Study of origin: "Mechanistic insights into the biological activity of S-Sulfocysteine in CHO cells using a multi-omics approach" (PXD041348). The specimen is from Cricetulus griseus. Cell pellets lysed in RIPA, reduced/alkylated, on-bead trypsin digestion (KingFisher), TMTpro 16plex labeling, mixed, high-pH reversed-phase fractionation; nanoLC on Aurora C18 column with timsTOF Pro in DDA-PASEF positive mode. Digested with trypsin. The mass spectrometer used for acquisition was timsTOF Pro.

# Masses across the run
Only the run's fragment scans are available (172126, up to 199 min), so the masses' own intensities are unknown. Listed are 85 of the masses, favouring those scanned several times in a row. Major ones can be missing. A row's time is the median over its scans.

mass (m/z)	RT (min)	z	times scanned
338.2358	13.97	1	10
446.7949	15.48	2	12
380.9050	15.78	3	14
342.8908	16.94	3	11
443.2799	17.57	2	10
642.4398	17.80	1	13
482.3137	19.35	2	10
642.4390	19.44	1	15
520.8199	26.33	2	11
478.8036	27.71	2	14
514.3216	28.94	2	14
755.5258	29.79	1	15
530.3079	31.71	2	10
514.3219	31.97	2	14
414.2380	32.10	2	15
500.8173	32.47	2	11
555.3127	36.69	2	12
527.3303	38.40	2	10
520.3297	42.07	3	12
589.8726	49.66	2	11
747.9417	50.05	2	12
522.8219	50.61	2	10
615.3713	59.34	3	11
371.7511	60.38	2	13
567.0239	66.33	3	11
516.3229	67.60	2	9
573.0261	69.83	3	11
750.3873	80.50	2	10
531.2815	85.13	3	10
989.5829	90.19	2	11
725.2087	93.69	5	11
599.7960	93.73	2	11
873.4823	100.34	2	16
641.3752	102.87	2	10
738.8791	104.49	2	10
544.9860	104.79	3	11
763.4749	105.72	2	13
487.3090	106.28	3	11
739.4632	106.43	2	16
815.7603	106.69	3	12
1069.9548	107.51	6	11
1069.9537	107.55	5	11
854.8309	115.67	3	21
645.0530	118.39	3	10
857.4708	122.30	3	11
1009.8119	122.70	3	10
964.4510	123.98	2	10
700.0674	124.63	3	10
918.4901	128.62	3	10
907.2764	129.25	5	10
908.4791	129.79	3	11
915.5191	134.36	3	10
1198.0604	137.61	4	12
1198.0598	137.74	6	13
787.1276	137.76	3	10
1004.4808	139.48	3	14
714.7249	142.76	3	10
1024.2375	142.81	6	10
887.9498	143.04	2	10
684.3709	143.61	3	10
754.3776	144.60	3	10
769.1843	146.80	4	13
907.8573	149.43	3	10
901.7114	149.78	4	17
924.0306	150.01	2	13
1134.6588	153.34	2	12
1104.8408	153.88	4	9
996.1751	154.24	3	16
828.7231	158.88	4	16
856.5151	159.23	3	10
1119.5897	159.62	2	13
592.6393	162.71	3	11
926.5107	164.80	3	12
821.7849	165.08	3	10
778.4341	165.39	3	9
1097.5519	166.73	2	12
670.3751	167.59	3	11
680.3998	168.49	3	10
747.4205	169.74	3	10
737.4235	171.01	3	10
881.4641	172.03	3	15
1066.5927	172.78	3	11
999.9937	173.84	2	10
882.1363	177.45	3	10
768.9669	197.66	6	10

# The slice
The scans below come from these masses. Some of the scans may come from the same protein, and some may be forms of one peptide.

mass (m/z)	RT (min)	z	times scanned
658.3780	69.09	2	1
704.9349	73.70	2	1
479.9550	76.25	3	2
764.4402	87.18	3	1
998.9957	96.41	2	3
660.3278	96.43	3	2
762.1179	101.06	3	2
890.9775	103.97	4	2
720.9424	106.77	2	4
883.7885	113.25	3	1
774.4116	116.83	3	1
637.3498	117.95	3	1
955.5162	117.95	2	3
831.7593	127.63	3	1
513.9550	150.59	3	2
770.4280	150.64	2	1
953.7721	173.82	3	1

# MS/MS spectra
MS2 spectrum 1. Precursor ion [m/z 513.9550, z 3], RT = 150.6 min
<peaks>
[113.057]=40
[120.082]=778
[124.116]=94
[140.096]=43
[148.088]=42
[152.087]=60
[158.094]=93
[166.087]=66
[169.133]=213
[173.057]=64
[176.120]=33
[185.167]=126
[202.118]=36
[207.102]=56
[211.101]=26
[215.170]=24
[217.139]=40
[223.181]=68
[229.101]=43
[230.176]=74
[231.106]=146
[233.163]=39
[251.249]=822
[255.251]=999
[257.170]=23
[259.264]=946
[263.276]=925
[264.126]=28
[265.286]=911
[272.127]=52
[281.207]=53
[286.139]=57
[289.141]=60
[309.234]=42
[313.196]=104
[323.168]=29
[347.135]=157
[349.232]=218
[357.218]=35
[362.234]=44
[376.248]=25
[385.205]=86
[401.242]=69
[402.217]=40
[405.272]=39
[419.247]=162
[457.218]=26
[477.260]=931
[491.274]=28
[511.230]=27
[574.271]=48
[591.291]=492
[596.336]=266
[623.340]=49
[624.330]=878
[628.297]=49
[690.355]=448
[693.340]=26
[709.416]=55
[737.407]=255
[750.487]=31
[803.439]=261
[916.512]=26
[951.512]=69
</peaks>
Identified fragments: 419.247 [y(3) +LMR] | 591.291 [y(5) +GD] | 690.355 [y(6) +V] | 803.439 [y(7) +L] | 916.512 [y(8) +I] | 362.234 [b(1) +[+304.2071]-G] | 477.260 [b(2) +D] | 624.330 [b(3) +F] | 737.407 [b(4) +I] | 158.094 [y(1)-NH3] | 402.217 [y(3)-NH3] | 574.271 [y(5)-NH3] | 596.336 [a(3)] | 709.416 [a(4)] | 286.139 [internal-GDL] | 385.205 [internal-LVGD] | 120.082 [Imm-F]
Matches:
1) [+304.2071]-GDFILVGDLMR (0.99)
Source protein: DNA damage-binding protein 1 (Ddb1, A0A9J7FL88)

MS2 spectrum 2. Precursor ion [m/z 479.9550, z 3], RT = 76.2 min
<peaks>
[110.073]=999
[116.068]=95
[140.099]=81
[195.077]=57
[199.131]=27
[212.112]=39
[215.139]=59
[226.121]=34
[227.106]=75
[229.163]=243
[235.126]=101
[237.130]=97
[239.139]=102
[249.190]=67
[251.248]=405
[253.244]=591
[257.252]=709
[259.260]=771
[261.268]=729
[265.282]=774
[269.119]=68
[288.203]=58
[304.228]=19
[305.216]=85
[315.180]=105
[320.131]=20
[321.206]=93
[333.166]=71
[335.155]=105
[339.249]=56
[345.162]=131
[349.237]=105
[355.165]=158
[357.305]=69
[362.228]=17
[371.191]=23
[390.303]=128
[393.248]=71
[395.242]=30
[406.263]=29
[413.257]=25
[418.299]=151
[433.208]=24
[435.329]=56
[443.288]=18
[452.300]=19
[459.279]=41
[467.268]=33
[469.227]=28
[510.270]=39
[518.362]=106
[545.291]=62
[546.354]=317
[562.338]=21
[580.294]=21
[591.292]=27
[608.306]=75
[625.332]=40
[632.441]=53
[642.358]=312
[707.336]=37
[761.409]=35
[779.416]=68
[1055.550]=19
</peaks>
Identified fragments: 288.203 [y(2) +LR] | 642.358 [y(5) +PQE] | 779.416 [y(6) +H] | 418.299 [b(1) +[+304.2071]-L] | 546.354 [b(2) +Q] | 625.332 [y(5)-NH3] | 761.409 [y(6)-H2O] | 390.303 [a(1)] | 518.362 [a(2)] | 371.191 [internal-QEL] | 110.073 [Imm-H] | 305.216 [intact tag]
Matches:
1) [+304.2071]-LQIHPQELR (0.55)
Source protein: DNA damage-binding protein 1 (Ddb1, A0A9J7FL88), if the peptide is right

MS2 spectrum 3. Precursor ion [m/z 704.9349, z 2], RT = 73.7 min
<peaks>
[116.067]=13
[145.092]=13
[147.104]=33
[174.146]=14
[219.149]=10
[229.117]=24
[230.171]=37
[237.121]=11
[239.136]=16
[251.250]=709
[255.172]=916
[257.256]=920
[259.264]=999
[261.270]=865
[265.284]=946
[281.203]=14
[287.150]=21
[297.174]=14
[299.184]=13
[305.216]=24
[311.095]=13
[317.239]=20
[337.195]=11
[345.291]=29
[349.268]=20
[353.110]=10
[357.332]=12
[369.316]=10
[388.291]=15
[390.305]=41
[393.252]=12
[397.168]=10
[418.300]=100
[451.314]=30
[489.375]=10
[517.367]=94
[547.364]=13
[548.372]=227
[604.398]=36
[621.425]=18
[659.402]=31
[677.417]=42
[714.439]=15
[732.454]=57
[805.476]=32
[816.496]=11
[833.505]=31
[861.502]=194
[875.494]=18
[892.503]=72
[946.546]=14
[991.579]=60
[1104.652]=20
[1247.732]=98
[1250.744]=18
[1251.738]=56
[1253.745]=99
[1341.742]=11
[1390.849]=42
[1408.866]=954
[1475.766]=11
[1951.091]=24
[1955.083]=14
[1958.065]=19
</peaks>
Identified fragments: 451.314 [y(1) +K[+304.2071]] | 548.372 [y(2) +P] | 677.417 [y(3) +E] | 805.476 [y(4) +Q] | 892.503 [y(5) +S] | 991.579 [y(6) +V] | 418.300 [b(1) +[+304.2071]-L] | 517.367 [b(2) +V] | 604.398 [b(3) +S] | 732.454 [b(4) +Q] | 861.502 [b(5) +E] | 659.402 [y(3)-H2O] | 714.439 [b(4)-H2O] | 390.305 [a(1)] | 489.375 [a(2)] | 833.505 [a(5)] | 1408.866 [parent] | 305.216 [intact tag]
Matches:
1) [+304.2071]-LVSQEPK[+304.2071] (0.90)
Source protein: DNA damage-binding protein 1 (Ddb1, A0A9J7FL88)

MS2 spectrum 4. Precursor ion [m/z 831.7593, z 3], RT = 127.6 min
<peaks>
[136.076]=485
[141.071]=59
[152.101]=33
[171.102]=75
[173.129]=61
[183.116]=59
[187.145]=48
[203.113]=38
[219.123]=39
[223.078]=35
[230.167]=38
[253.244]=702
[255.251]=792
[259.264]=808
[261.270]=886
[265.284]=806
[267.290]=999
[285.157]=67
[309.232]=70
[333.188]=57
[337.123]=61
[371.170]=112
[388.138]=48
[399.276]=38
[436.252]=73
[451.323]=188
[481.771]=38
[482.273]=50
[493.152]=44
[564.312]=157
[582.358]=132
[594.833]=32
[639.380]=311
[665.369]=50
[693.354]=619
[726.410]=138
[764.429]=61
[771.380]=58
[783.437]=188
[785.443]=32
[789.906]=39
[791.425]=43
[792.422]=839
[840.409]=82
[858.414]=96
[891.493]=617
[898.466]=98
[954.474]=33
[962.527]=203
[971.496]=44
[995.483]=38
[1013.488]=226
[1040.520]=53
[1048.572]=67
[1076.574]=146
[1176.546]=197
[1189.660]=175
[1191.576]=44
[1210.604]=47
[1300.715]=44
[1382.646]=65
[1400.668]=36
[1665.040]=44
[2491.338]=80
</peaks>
Identified fragments: 451.323 [y(1) +K[+304.2071]] | 582.358 [y(2) +M] | 639.380 [y(3) +G] | 726.410 [y(4) +S] | 783.437 [y(5) +G] | 898.466 [y(6) +D] | 1013.488 [y(7) +D] | 1176.546 [y(8) +Y] | 436.252 [b(1) +[+304.2071]-M] | 564.312 [b(2) +Q] | 693.354 [b(3) +E] | 792.422 [b(4) +V] | 891.493 [b(5) +V] | 962.527 [b(6) +A] | 1076.574 [b(7) +N] | 1189.660 [b(8) +L] | 995.483 [y(7)-H2O] | 1400.668 [y(10)-NH3] | 665.369 [a(3)] | 764.429 [a(4)] | 1048.572 [a(7)] | 285.157 [internal-VAN] | 136.076 [Imm-Y]
Matches:
1) [+304.2071]-MQEVVANLQYDDGSGMK[+304.2071] (0.99)
Source protein: DNA damage-binding protein 1 (Ddb1, A0A9J7FL88)

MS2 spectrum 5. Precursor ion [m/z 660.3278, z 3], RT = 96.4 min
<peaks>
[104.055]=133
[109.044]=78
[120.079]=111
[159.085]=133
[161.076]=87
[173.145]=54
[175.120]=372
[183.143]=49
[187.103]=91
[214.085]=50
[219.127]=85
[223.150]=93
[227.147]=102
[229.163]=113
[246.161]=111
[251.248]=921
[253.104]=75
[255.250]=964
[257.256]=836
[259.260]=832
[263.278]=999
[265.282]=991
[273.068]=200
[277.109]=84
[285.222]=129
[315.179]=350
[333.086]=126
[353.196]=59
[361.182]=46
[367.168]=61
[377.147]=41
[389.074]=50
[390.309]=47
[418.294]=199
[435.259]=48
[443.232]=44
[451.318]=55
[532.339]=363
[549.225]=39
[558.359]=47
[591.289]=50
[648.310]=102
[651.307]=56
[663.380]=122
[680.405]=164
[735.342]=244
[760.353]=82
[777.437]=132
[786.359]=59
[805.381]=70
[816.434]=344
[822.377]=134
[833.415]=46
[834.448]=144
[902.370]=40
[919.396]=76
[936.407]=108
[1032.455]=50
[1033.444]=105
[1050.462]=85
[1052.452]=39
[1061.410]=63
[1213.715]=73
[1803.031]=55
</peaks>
Identified fragments: no assignments
Matches: unidentified

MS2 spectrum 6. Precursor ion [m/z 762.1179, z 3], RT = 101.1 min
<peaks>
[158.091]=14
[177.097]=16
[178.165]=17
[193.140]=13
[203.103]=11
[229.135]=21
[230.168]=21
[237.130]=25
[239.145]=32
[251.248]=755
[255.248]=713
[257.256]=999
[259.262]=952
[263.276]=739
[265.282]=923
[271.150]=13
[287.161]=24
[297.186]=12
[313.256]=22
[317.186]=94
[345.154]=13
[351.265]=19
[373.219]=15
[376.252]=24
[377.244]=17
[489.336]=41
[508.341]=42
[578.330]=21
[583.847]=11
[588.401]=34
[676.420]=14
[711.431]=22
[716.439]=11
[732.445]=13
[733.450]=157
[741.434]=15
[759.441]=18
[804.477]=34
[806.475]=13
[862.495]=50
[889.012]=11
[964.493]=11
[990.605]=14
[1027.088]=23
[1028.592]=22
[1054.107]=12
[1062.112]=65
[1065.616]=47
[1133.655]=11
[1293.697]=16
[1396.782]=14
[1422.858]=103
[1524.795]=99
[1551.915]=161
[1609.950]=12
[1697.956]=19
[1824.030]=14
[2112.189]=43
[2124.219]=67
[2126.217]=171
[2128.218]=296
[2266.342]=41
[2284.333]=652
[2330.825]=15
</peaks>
Identified fragments: 508.341 [y(2) +GK[+304.2071]] | 733.450 [y(4) +PQ] | 862.495 [y(5) +E] | 376.252 [b(1) +[+304.2071]-A] | 489.336 [b(2) +L] | 588.401 [b(3) +V] | 804.477 [b(5) +SE] | 1422.858 [b(7) +WK[+304.2071]] | 1551.915 [b(8) +E] | 889.012 [b(10)++ +PQ] | 2284.333 [parent]
Matches:
1) [+304.2071]-ALVSEWK[+304.2071]EPQGK[+304.2071] (0.90)
Source protein: DNA damage-binding protein 1 (Ddb1, A0A9J7FL88)

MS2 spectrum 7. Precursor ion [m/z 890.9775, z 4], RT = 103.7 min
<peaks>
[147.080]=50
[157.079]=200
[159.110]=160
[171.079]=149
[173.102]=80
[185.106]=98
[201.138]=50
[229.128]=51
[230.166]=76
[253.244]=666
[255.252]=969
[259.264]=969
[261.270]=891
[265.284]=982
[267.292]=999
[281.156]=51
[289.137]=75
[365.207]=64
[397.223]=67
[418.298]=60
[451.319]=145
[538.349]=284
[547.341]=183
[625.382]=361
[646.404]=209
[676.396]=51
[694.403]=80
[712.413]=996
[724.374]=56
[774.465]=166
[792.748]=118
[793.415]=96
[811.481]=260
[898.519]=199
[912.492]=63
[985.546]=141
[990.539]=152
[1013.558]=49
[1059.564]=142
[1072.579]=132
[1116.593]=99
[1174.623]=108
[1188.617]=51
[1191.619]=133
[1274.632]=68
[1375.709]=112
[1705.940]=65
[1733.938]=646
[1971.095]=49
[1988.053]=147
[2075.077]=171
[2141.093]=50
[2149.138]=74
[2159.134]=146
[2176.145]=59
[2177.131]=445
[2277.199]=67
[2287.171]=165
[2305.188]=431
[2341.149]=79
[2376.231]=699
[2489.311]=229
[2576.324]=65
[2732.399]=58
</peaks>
Identified fragments: 451.319 [y(1) +K[+304.2071]] | 538.349 [y(2) +S] | 625.382 [y(3) +S] | 712.413 [y(4) +S] | 811.481 [y(5) +V] | 898.519 [y(6) +S] | 985.546 [y(7) +S] | 1072.579 [y(8) +S] | 418.298 [b(1) +[+304.2071]-I] | 547.341 [b(2) +E] | 646.404 [b(3) +V] | 774.465 [b(4) +Q] | 990.539 [b(6) +DT] | 1191.619 [b(9) +SGG] | 1733.938 [b(14)] | 2177.131 [b(19)] | 2305.188 [b(20) +Q] | 2376.231 [b(21) +A] | 1188.617 [b(21)++] | 2489.311 [b(22) +L] | 2576.324 [b(23) +S] | 1375.709 [b(25)++ +SS] | 694.403 [y(4)-H2O] | 1059.564 [b(7)-H2O] | 1116.593 [b(8)-H2O] | 2159.134 [b(19)-H2O] | 2287.171 [b(20)-H2O] | 2732.399 [b(25)-H2O] | 1705.940 [a(14)] | 2149.138 [a(19)] | 2277.199 [a(20)]
Matches:
1) [+304.2071]-IEVQDTSGGTTALRPSASTQALSSSVSSSK[+304.2071] (0.99)
Source protein: DNA damage-binding protein 1 (Ddb1, A0A9J7FL88)

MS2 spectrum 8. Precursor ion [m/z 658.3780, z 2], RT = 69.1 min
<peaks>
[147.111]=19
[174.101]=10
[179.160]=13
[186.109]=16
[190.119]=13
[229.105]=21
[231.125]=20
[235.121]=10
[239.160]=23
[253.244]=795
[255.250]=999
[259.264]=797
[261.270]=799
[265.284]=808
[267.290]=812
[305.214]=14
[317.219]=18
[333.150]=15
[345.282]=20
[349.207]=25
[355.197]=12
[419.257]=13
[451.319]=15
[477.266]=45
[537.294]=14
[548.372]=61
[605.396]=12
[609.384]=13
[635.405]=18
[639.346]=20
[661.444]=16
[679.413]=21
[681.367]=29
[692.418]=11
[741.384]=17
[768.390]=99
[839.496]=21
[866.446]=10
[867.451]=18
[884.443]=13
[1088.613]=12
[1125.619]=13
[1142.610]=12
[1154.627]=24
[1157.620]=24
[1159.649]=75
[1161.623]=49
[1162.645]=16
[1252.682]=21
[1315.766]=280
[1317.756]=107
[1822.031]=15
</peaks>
Identified fragments: 451.319 [y(1) +K[+304.2071]] | 548.372 [y(2) +P] | 635.405 [y(3) +S] | 692.418 [y(4) +G] | 839.496 [y(5) +F] | 477.266 [b(2) +[+304.2071]-GD] | 768.390 [b(5) +FGS] | 305.214 [intact tag]
Matches:
1) [+304.2071]-GDFGSPK[+304.2071] (0.90)
Source protein: DNA damage-binding protein 1 (Ddb1, A0A9J7FL88)

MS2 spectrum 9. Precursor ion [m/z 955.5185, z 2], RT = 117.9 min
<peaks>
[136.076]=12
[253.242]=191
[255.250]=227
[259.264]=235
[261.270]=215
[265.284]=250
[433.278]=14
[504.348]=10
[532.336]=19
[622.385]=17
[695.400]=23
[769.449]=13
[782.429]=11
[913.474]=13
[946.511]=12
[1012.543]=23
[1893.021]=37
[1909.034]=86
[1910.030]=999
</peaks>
Identified fragments: 622.385 [y(3) +NGK[+304.2071]] | 769.449 [y(4) +F] | 433.278 [b(2) +[+304.2071]-GA] | 532.336 [b(3) +V] | 695.400 [b(4) +Y] | 782.429 [b(5) +S] | 913.474 [b(6) +M] | 1012.543 [b(7) +V] | 504.348 [a(3)] | 946.511 [parent-H2O++] | 1910.030 [parent] | 136.076 [Imm-Y]
Matches:
1) [+304.2071]-GAVYSMVEFNGK[+304.2071] (0.90)
Source protein: DNA damage-binding protein 1 (Ddb1, A0A9J7FL88)

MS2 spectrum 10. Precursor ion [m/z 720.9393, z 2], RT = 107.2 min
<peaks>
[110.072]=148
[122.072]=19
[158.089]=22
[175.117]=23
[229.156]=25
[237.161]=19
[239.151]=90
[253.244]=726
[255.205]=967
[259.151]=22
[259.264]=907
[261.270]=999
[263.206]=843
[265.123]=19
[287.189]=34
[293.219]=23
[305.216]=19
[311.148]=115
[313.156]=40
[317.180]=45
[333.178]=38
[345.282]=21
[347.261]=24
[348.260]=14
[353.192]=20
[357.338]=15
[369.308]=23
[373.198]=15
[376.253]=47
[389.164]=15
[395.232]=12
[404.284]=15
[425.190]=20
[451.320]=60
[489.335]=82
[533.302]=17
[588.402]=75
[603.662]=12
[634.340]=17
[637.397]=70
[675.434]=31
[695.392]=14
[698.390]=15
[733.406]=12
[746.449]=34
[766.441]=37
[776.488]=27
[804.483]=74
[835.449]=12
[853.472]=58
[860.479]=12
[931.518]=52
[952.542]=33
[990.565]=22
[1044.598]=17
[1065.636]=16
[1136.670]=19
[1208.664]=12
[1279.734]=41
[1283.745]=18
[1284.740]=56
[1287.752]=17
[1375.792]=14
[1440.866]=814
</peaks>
Compared with scan 6, the neutral mass is about 843.47 Da lighter. Recurring here: scan 6's b(1), b(2), b(3) and b(5).
Identified fragments: 451.320 [y(1) +K[+304.2071]] | 637.397 [y(2) +W] | 766.441 [y(3) +E] | 853.472 [y(4) +S] | 952.542 [y(5) +V] | 1065.636 [y(6) +L] | 376.253 [b(1) +[+304.2071]-A] | 489.335 [b(2) +L] | 588.402 [b(3) +V] | 675.434 [b(4) +S] | 804.483 [b(5) +E] | 990.565 [b(6) +W] | 835.449 [y(4)-H2O] | 348.260 [a(1)] | 776.488 [a(5)] | 1440.866 [parent] | 305.216 [intact tag]
Matches:
1) [+304.2071]-ALVSEWK[+304.2071] (0.90)
Source protein: DNA damage-binding protein 1 (Ddb1, A0A9J7FL88)

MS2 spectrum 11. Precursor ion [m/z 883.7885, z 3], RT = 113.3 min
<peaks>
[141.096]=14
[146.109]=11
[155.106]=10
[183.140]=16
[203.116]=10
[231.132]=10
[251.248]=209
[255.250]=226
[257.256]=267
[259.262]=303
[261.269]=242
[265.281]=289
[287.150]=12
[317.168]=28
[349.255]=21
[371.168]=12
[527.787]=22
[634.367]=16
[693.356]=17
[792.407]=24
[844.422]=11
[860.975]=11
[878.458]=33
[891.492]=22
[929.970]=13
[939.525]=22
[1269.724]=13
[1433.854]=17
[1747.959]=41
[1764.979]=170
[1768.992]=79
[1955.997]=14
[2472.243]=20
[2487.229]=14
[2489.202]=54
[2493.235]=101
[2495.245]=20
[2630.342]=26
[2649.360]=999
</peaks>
Identified fragments: 527.787 [y(7)++] | 844.422 [y(12)++] | 693.356 [b(3) +[+304.2071]-MQE] | 891.492 [b(5) +VV] | 2649.360 [parent]
Matches:
1) [+304.2071]-MQEVVANLQYDDGSGMK[+304.2071]R (0.90)
Source protein: DNA damage-binding protein 1 (Ddb1, A0A9J7FL88)

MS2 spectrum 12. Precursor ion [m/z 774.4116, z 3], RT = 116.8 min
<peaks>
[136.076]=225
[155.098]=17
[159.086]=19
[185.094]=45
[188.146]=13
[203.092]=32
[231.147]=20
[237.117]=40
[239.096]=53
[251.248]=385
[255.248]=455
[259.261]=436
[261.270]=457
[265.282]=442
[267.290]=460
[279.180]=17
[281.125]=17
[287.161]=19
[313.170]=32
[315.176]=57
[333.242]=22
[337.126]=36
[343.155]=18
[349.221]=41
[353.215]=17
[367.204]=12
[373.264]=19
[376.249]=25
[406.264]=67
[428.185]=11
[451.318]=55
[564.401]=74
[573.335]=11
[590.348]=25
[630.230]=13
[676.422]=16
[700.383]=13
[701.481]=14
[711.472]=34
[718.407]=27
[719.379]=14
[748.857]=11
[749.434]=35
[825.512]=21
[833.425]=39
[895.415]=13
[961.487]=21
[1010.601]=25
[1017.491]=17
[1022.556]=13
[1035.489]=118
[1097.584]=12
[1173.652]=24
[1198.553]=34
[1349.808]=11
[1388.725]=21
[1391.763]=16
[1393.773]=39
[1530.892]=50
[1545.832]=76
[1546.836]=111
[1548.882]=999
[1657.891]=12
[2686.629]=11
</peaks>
Identified fragments: 451.318 [y(1) +K[+304.2071]] | 564.401 [y(2) +I] | 711.472 [y(3) +F] | 825.512 [y(4) +N] | 1010.601 [y(6) +NA] | 406.264 [b(1) +[+304.2071]-T] | 590.348 [b(3) +PS] | 718.407 [b(4) +Q] | 833.425 [b(5) +D] | 1035.489 [b(7) +SD] | 1198.553 [b(8) +Y] | 700.383 [b(4)-H2O] | 1017.491 [b(7)-H2O] | 136.076 [Imm-Y]
Matches:
1) [+304.2071]-TPSQDSDYINANFIK[+304.2071] (0.90)
Source protein: Tyrosine-protein phosphatase non-receptor type 12 (Ptpn12, A0A9J7F2A0)

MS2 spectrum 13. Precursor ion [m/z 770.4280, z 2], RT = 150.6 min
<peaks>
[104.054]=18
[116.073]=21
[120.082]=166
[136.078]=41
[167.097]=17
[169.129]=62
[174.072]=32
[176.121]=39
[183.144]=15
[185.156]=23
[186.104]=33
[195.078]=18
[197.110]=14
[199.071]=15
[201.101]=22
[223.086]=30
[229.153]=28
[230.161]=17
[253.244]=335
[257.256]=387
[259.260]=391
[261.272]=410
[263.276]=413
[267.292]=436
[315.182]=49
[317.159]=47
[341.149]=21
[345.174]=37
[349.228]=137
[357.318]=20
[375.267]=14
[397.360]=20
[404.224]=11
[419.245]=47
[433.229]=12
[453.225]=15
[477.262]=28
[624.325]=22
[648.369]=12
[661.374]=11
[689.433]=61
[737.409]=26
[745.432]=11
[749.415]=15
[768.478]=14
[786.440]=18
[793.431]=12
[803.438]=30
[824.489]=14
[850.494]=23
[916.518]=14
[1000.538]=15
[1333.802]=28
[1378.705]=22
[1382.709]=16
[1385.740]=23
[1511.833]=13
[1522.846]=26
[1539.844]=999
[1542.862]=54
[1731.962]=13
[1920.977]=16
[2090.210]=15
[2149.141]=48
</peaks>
The same neutral mass as scan 1, at another charge and at about the same time. The peaks in common include that scan's b(2), b(3), b(4), y(3), y(7) and y(8).
Identified fragments: 419.245 [y(3) +LMR] | 803.438 [y(7)] | 916.518 [y(8) +I] | 477.262 [b(2) +[+304.2071]-GD] | 624.325 [b(3) +F] | 737.409 [b(4) +I] | 850.494 [b(5) +L] | 1539.844 [parent] | 104.054 [Imm-M] | 120.082 [Imm-F]
Matches:
1) [+304.2071]-GDFILVGDLMR (0.90)
Source protein: DNA damage-binding protein 1 (Ddb1, A0A9J7FL88)

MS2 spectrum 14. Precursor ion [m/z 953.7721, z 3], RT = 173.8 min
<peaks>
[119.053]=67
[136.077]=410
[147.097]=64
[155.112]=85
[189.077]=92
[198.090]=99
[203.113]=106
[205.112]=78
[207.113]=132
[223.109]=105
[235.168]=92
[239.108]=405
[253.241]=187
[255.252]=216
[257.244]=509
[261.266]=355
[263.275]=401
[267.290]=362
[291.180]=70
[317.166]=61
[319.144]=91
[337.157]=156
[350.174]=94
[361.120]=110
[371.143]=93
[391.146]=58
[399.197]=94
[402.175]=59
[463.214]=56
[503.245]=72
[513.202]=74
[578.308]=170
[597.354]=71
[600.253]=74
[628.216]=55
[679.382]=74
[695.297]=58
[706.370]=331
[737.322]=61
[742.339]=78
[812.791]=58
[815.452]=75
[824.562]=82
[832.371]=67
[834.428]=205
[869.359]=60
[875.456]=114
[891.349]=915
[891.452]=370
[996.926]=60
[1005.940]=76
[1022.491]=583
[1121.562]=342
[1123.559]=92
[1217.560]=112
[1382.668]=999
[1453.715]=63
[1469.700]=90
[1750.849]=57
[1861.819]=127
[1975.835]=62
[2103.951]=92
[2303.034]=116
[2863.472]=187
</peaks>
Identified fragments: 350.174 [y(3) +MTV] | 578.308 [b(3) +[+304.2071]-DSA] | 706.370 [b(4) +Q] | 834.428 [b(5) +Q] | 891.452 [b(6) +G] | 1022.491 [b(7) +M] | 1121.562 [b(8) +V] | 1382.668 [b(10) +NF] | 1469.700 [b(11) +S] | 391.146 [internal-C[+57.0215]VM] | 136.077 [Imm-Y]
Matches:
1) [+304.2071]-DSAQQGMVNFSYDDFIQC[+57.0215]VMTV (0.90)
Source protein: Sorcin (SRI, P05044)

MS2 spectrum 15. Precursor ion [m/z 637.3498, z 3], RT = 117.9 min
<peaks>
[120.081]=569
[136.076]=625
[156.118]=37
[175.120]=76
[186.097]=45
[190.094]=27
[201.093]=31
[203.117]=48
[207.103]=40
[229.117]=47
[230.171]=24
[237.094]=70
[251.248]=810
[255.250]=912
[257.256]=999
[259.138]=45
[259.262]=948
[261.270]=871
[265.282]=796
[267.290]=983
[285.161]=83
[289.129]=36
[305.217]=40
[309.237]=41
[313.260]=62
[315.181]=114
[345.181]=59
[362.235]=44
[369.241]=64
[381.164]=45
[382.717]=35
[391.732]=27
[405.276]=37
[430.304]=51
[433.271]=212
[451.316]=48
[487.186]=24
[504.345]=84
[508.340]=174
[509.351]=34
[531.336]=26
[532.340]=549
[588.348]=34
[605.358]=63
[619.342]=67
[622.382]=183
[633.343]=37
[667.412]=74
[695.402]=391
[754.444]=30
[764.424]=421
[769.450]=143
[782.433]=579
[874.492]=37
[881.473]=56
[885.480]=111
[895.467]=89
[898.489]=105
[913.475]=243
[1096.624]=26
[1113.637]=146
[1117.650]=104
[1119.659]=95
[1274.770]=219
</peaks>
Same neutral mass as scan 9, in a different charge state and at about the same time. The peaks in common include scan 9's b(2), b(3), b(4), b(5), b(6), y(3) and y(4).
Identified fragments: 451.316 [y(1) +K[+304.2071]] | 508.340 [y(2) +G] | 622.382 [y(3) +N] | 769.450 [y(4) +F] | 898.489 [y(5) +E] | 362.235 [b(1) +[+304.2071]-G] | 433.271 [b(2) +A] | 532.340 [b(3) +V] | 695.402 [b(4) +Y] | 782.433 [b(5) +S] | 913.475 [b(6) +M] | 605.358 [y(3)-NH3] | 881.473 [y(5)-NH3] | 764.424 [b(5)-H2O] | 895.467 [b(6)-H2O] | 405.276 [a(2)] | 504.345 [a(3)] | 667.412 [a(4)] | 754.444 [a(5)] | 885.480 [a(6)] | 120.081 [Imm-F] | 136.076 [Imm-Y]
Matches:
1) [+304.2071]-GAVYSMVEFNGK[+304.2071] (0.99)
Source protein: DNA damage-binding protein 1 (Ddb1, A0A9J7FL88)

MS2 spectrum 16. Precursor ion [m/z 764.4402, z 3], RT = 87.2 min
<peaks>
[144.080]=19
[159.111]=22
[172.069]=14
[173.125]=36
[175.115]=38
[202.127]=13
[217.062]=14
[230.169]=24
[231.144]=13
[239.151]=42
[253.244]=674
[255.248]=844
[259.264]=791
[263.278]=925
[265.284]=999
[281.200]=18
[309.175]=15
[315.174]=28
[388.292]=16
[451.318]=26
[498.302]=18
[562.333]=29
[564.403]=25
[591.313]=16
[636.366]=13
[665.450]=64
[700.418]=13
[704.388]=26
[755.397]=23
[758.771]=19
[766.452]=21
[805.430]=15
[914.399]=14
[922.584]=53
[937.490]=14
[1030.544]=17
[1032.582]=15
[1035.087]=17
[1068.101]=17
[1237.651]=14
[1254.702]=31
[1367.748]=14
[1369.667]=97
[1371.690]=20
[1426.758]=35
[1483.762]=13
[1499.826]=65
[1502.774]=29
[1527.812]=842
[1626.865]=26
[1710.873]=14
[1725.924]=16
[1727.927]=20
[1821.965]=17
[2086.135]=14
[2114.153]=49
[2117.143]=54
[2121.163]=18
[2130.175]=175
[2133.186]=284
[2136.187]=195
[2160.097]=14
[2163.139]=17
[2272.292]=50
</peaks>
Identified fragments: 451.318 [y(1) +K[+304.2071]] | 564.403 [y(2) +L] | 665.450 [y(3) +T] | 922.584 [y(6) +GTV] | 498.302 [b(3)++ +[+304.2071]-K[+304.2071]EE] | 562.333 [b(4)++ +Q] | 1254.702 [b(5) +M] | 1426.758 [b(7) +DG] | 1527.812 [b(8) +T] | 1626.865 [b(9) +V] | 1727.927 [b(10) +T] | 704.388 [y(10)-H2O++] | 1237.651 [b(5)-NH3] | 755.397 [b(8)-H2O++] | 805.430 [b(9)-NH3++] | 1710.873 [b(10)-NH3] | 758.771 [parent-NH3+++]
Matches:
1) [+304.2071]-K[+304.2071]EEQMDGTVTLK[+304.2071] (0.99)
Source protein: DNA damage-binding protein 1 (Ddb1, A0A9J7FL88)

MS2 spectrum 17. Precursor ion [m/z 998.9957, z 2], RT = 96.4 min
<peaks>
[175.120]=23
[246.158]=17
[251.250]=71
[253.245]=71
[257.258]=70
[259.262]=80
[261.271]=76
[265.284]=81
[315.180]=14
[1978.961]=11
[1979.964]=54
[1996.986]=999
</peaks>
Identified fragments: 175.120 [y(1) +R] | 246.158 [y(2) +A] | 1996.986 [parent]
Matches:
1) [+304.2071]-INMNGINNSSGMVDAR (0.60)
Source protein: Ubiquitin-conjugating enzyme E2 variant 2-like isoform X2 (LOC100772004, A0A9J7GL87), if the peptide is right

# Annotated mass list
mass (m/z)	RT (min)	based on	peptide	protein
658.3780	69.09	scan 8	[+304.2071]-GDFGSPK[+304.2071]	Ddb1
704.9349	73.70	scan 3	[+304.2071]-LVSQEPK[+304.2071]	Ddb1
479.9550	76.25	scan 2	[+304.2071]-LQIHPQELR (uncertain)	Ddb1, if the peptide is right
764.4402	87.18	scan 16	[+304.2071]-K[+304.2071]EEQMDGTVTLK[+304.2071]	Ddb1
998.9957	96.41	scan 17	[+304.2071]-INMNGINNSSGMVDAR (uncertain)	Ubiquitin-conjugating enzyme E2 variant 2-like isoform X2 (A0A9J7GL87), if the peptide is right
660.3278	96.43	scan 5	unknown	-
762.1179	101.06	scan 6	[+304.2071]-ALVSEWK[+304.2071]EPQGK[+304.2071]	Ddb1
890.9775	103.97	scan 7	[+304.2071]-IEVQDTSGGTTALRPSASTQALSSSVSSSK[+304.2071]	Ddb1
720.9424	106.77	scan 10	[+304.2071]-ALVSEWK[+304.2071]	Ddb1
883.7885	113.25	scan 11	[+304.2071]-MQEVVANLQYDDGSGMK[+304.2071]R	Ddb1
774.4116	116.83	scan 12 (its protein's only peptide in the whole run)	[+304.2071]-TPSQDSDYINANFIK[+304.2071]	Ptpn12 (rests on one peptide)
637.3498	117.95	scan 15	[+304.2071]-GAVYSMVEFNGK[+304.2071]	Ddb1
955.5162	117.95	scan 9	[+304.2071]-GAVYSMVEFNGK[+304.2071]	Ddb1
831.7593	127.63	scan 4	[+304.2071]-MQEVVANLQYDDGSGMK[+304.2071]	Ddb1
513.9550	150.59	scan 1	[+304.2071]-GDFILVGDLMR	Ddb1
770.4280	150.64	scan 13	[+304.2071]-GDFILVGDLMR	Ddb1
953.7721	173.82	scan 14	[+304.2071]-DSAQQGMVNFSYDDFIQC[+57.0215]VMTV	SRI

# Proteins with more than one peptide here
- Scans 1, 3, 4, 6, 7, 8, 9, 10, 11, 13, 15 and 16: 10 peptides of DNA damage-binding protein 1 (Ddb1, A0A9J7FL88). These scans cover residues 187-193, 299-310, 490-508, 752-781, 880-891, 930-940 and 1117-1134 of its 1152 residues. Scan 2 may belong here too.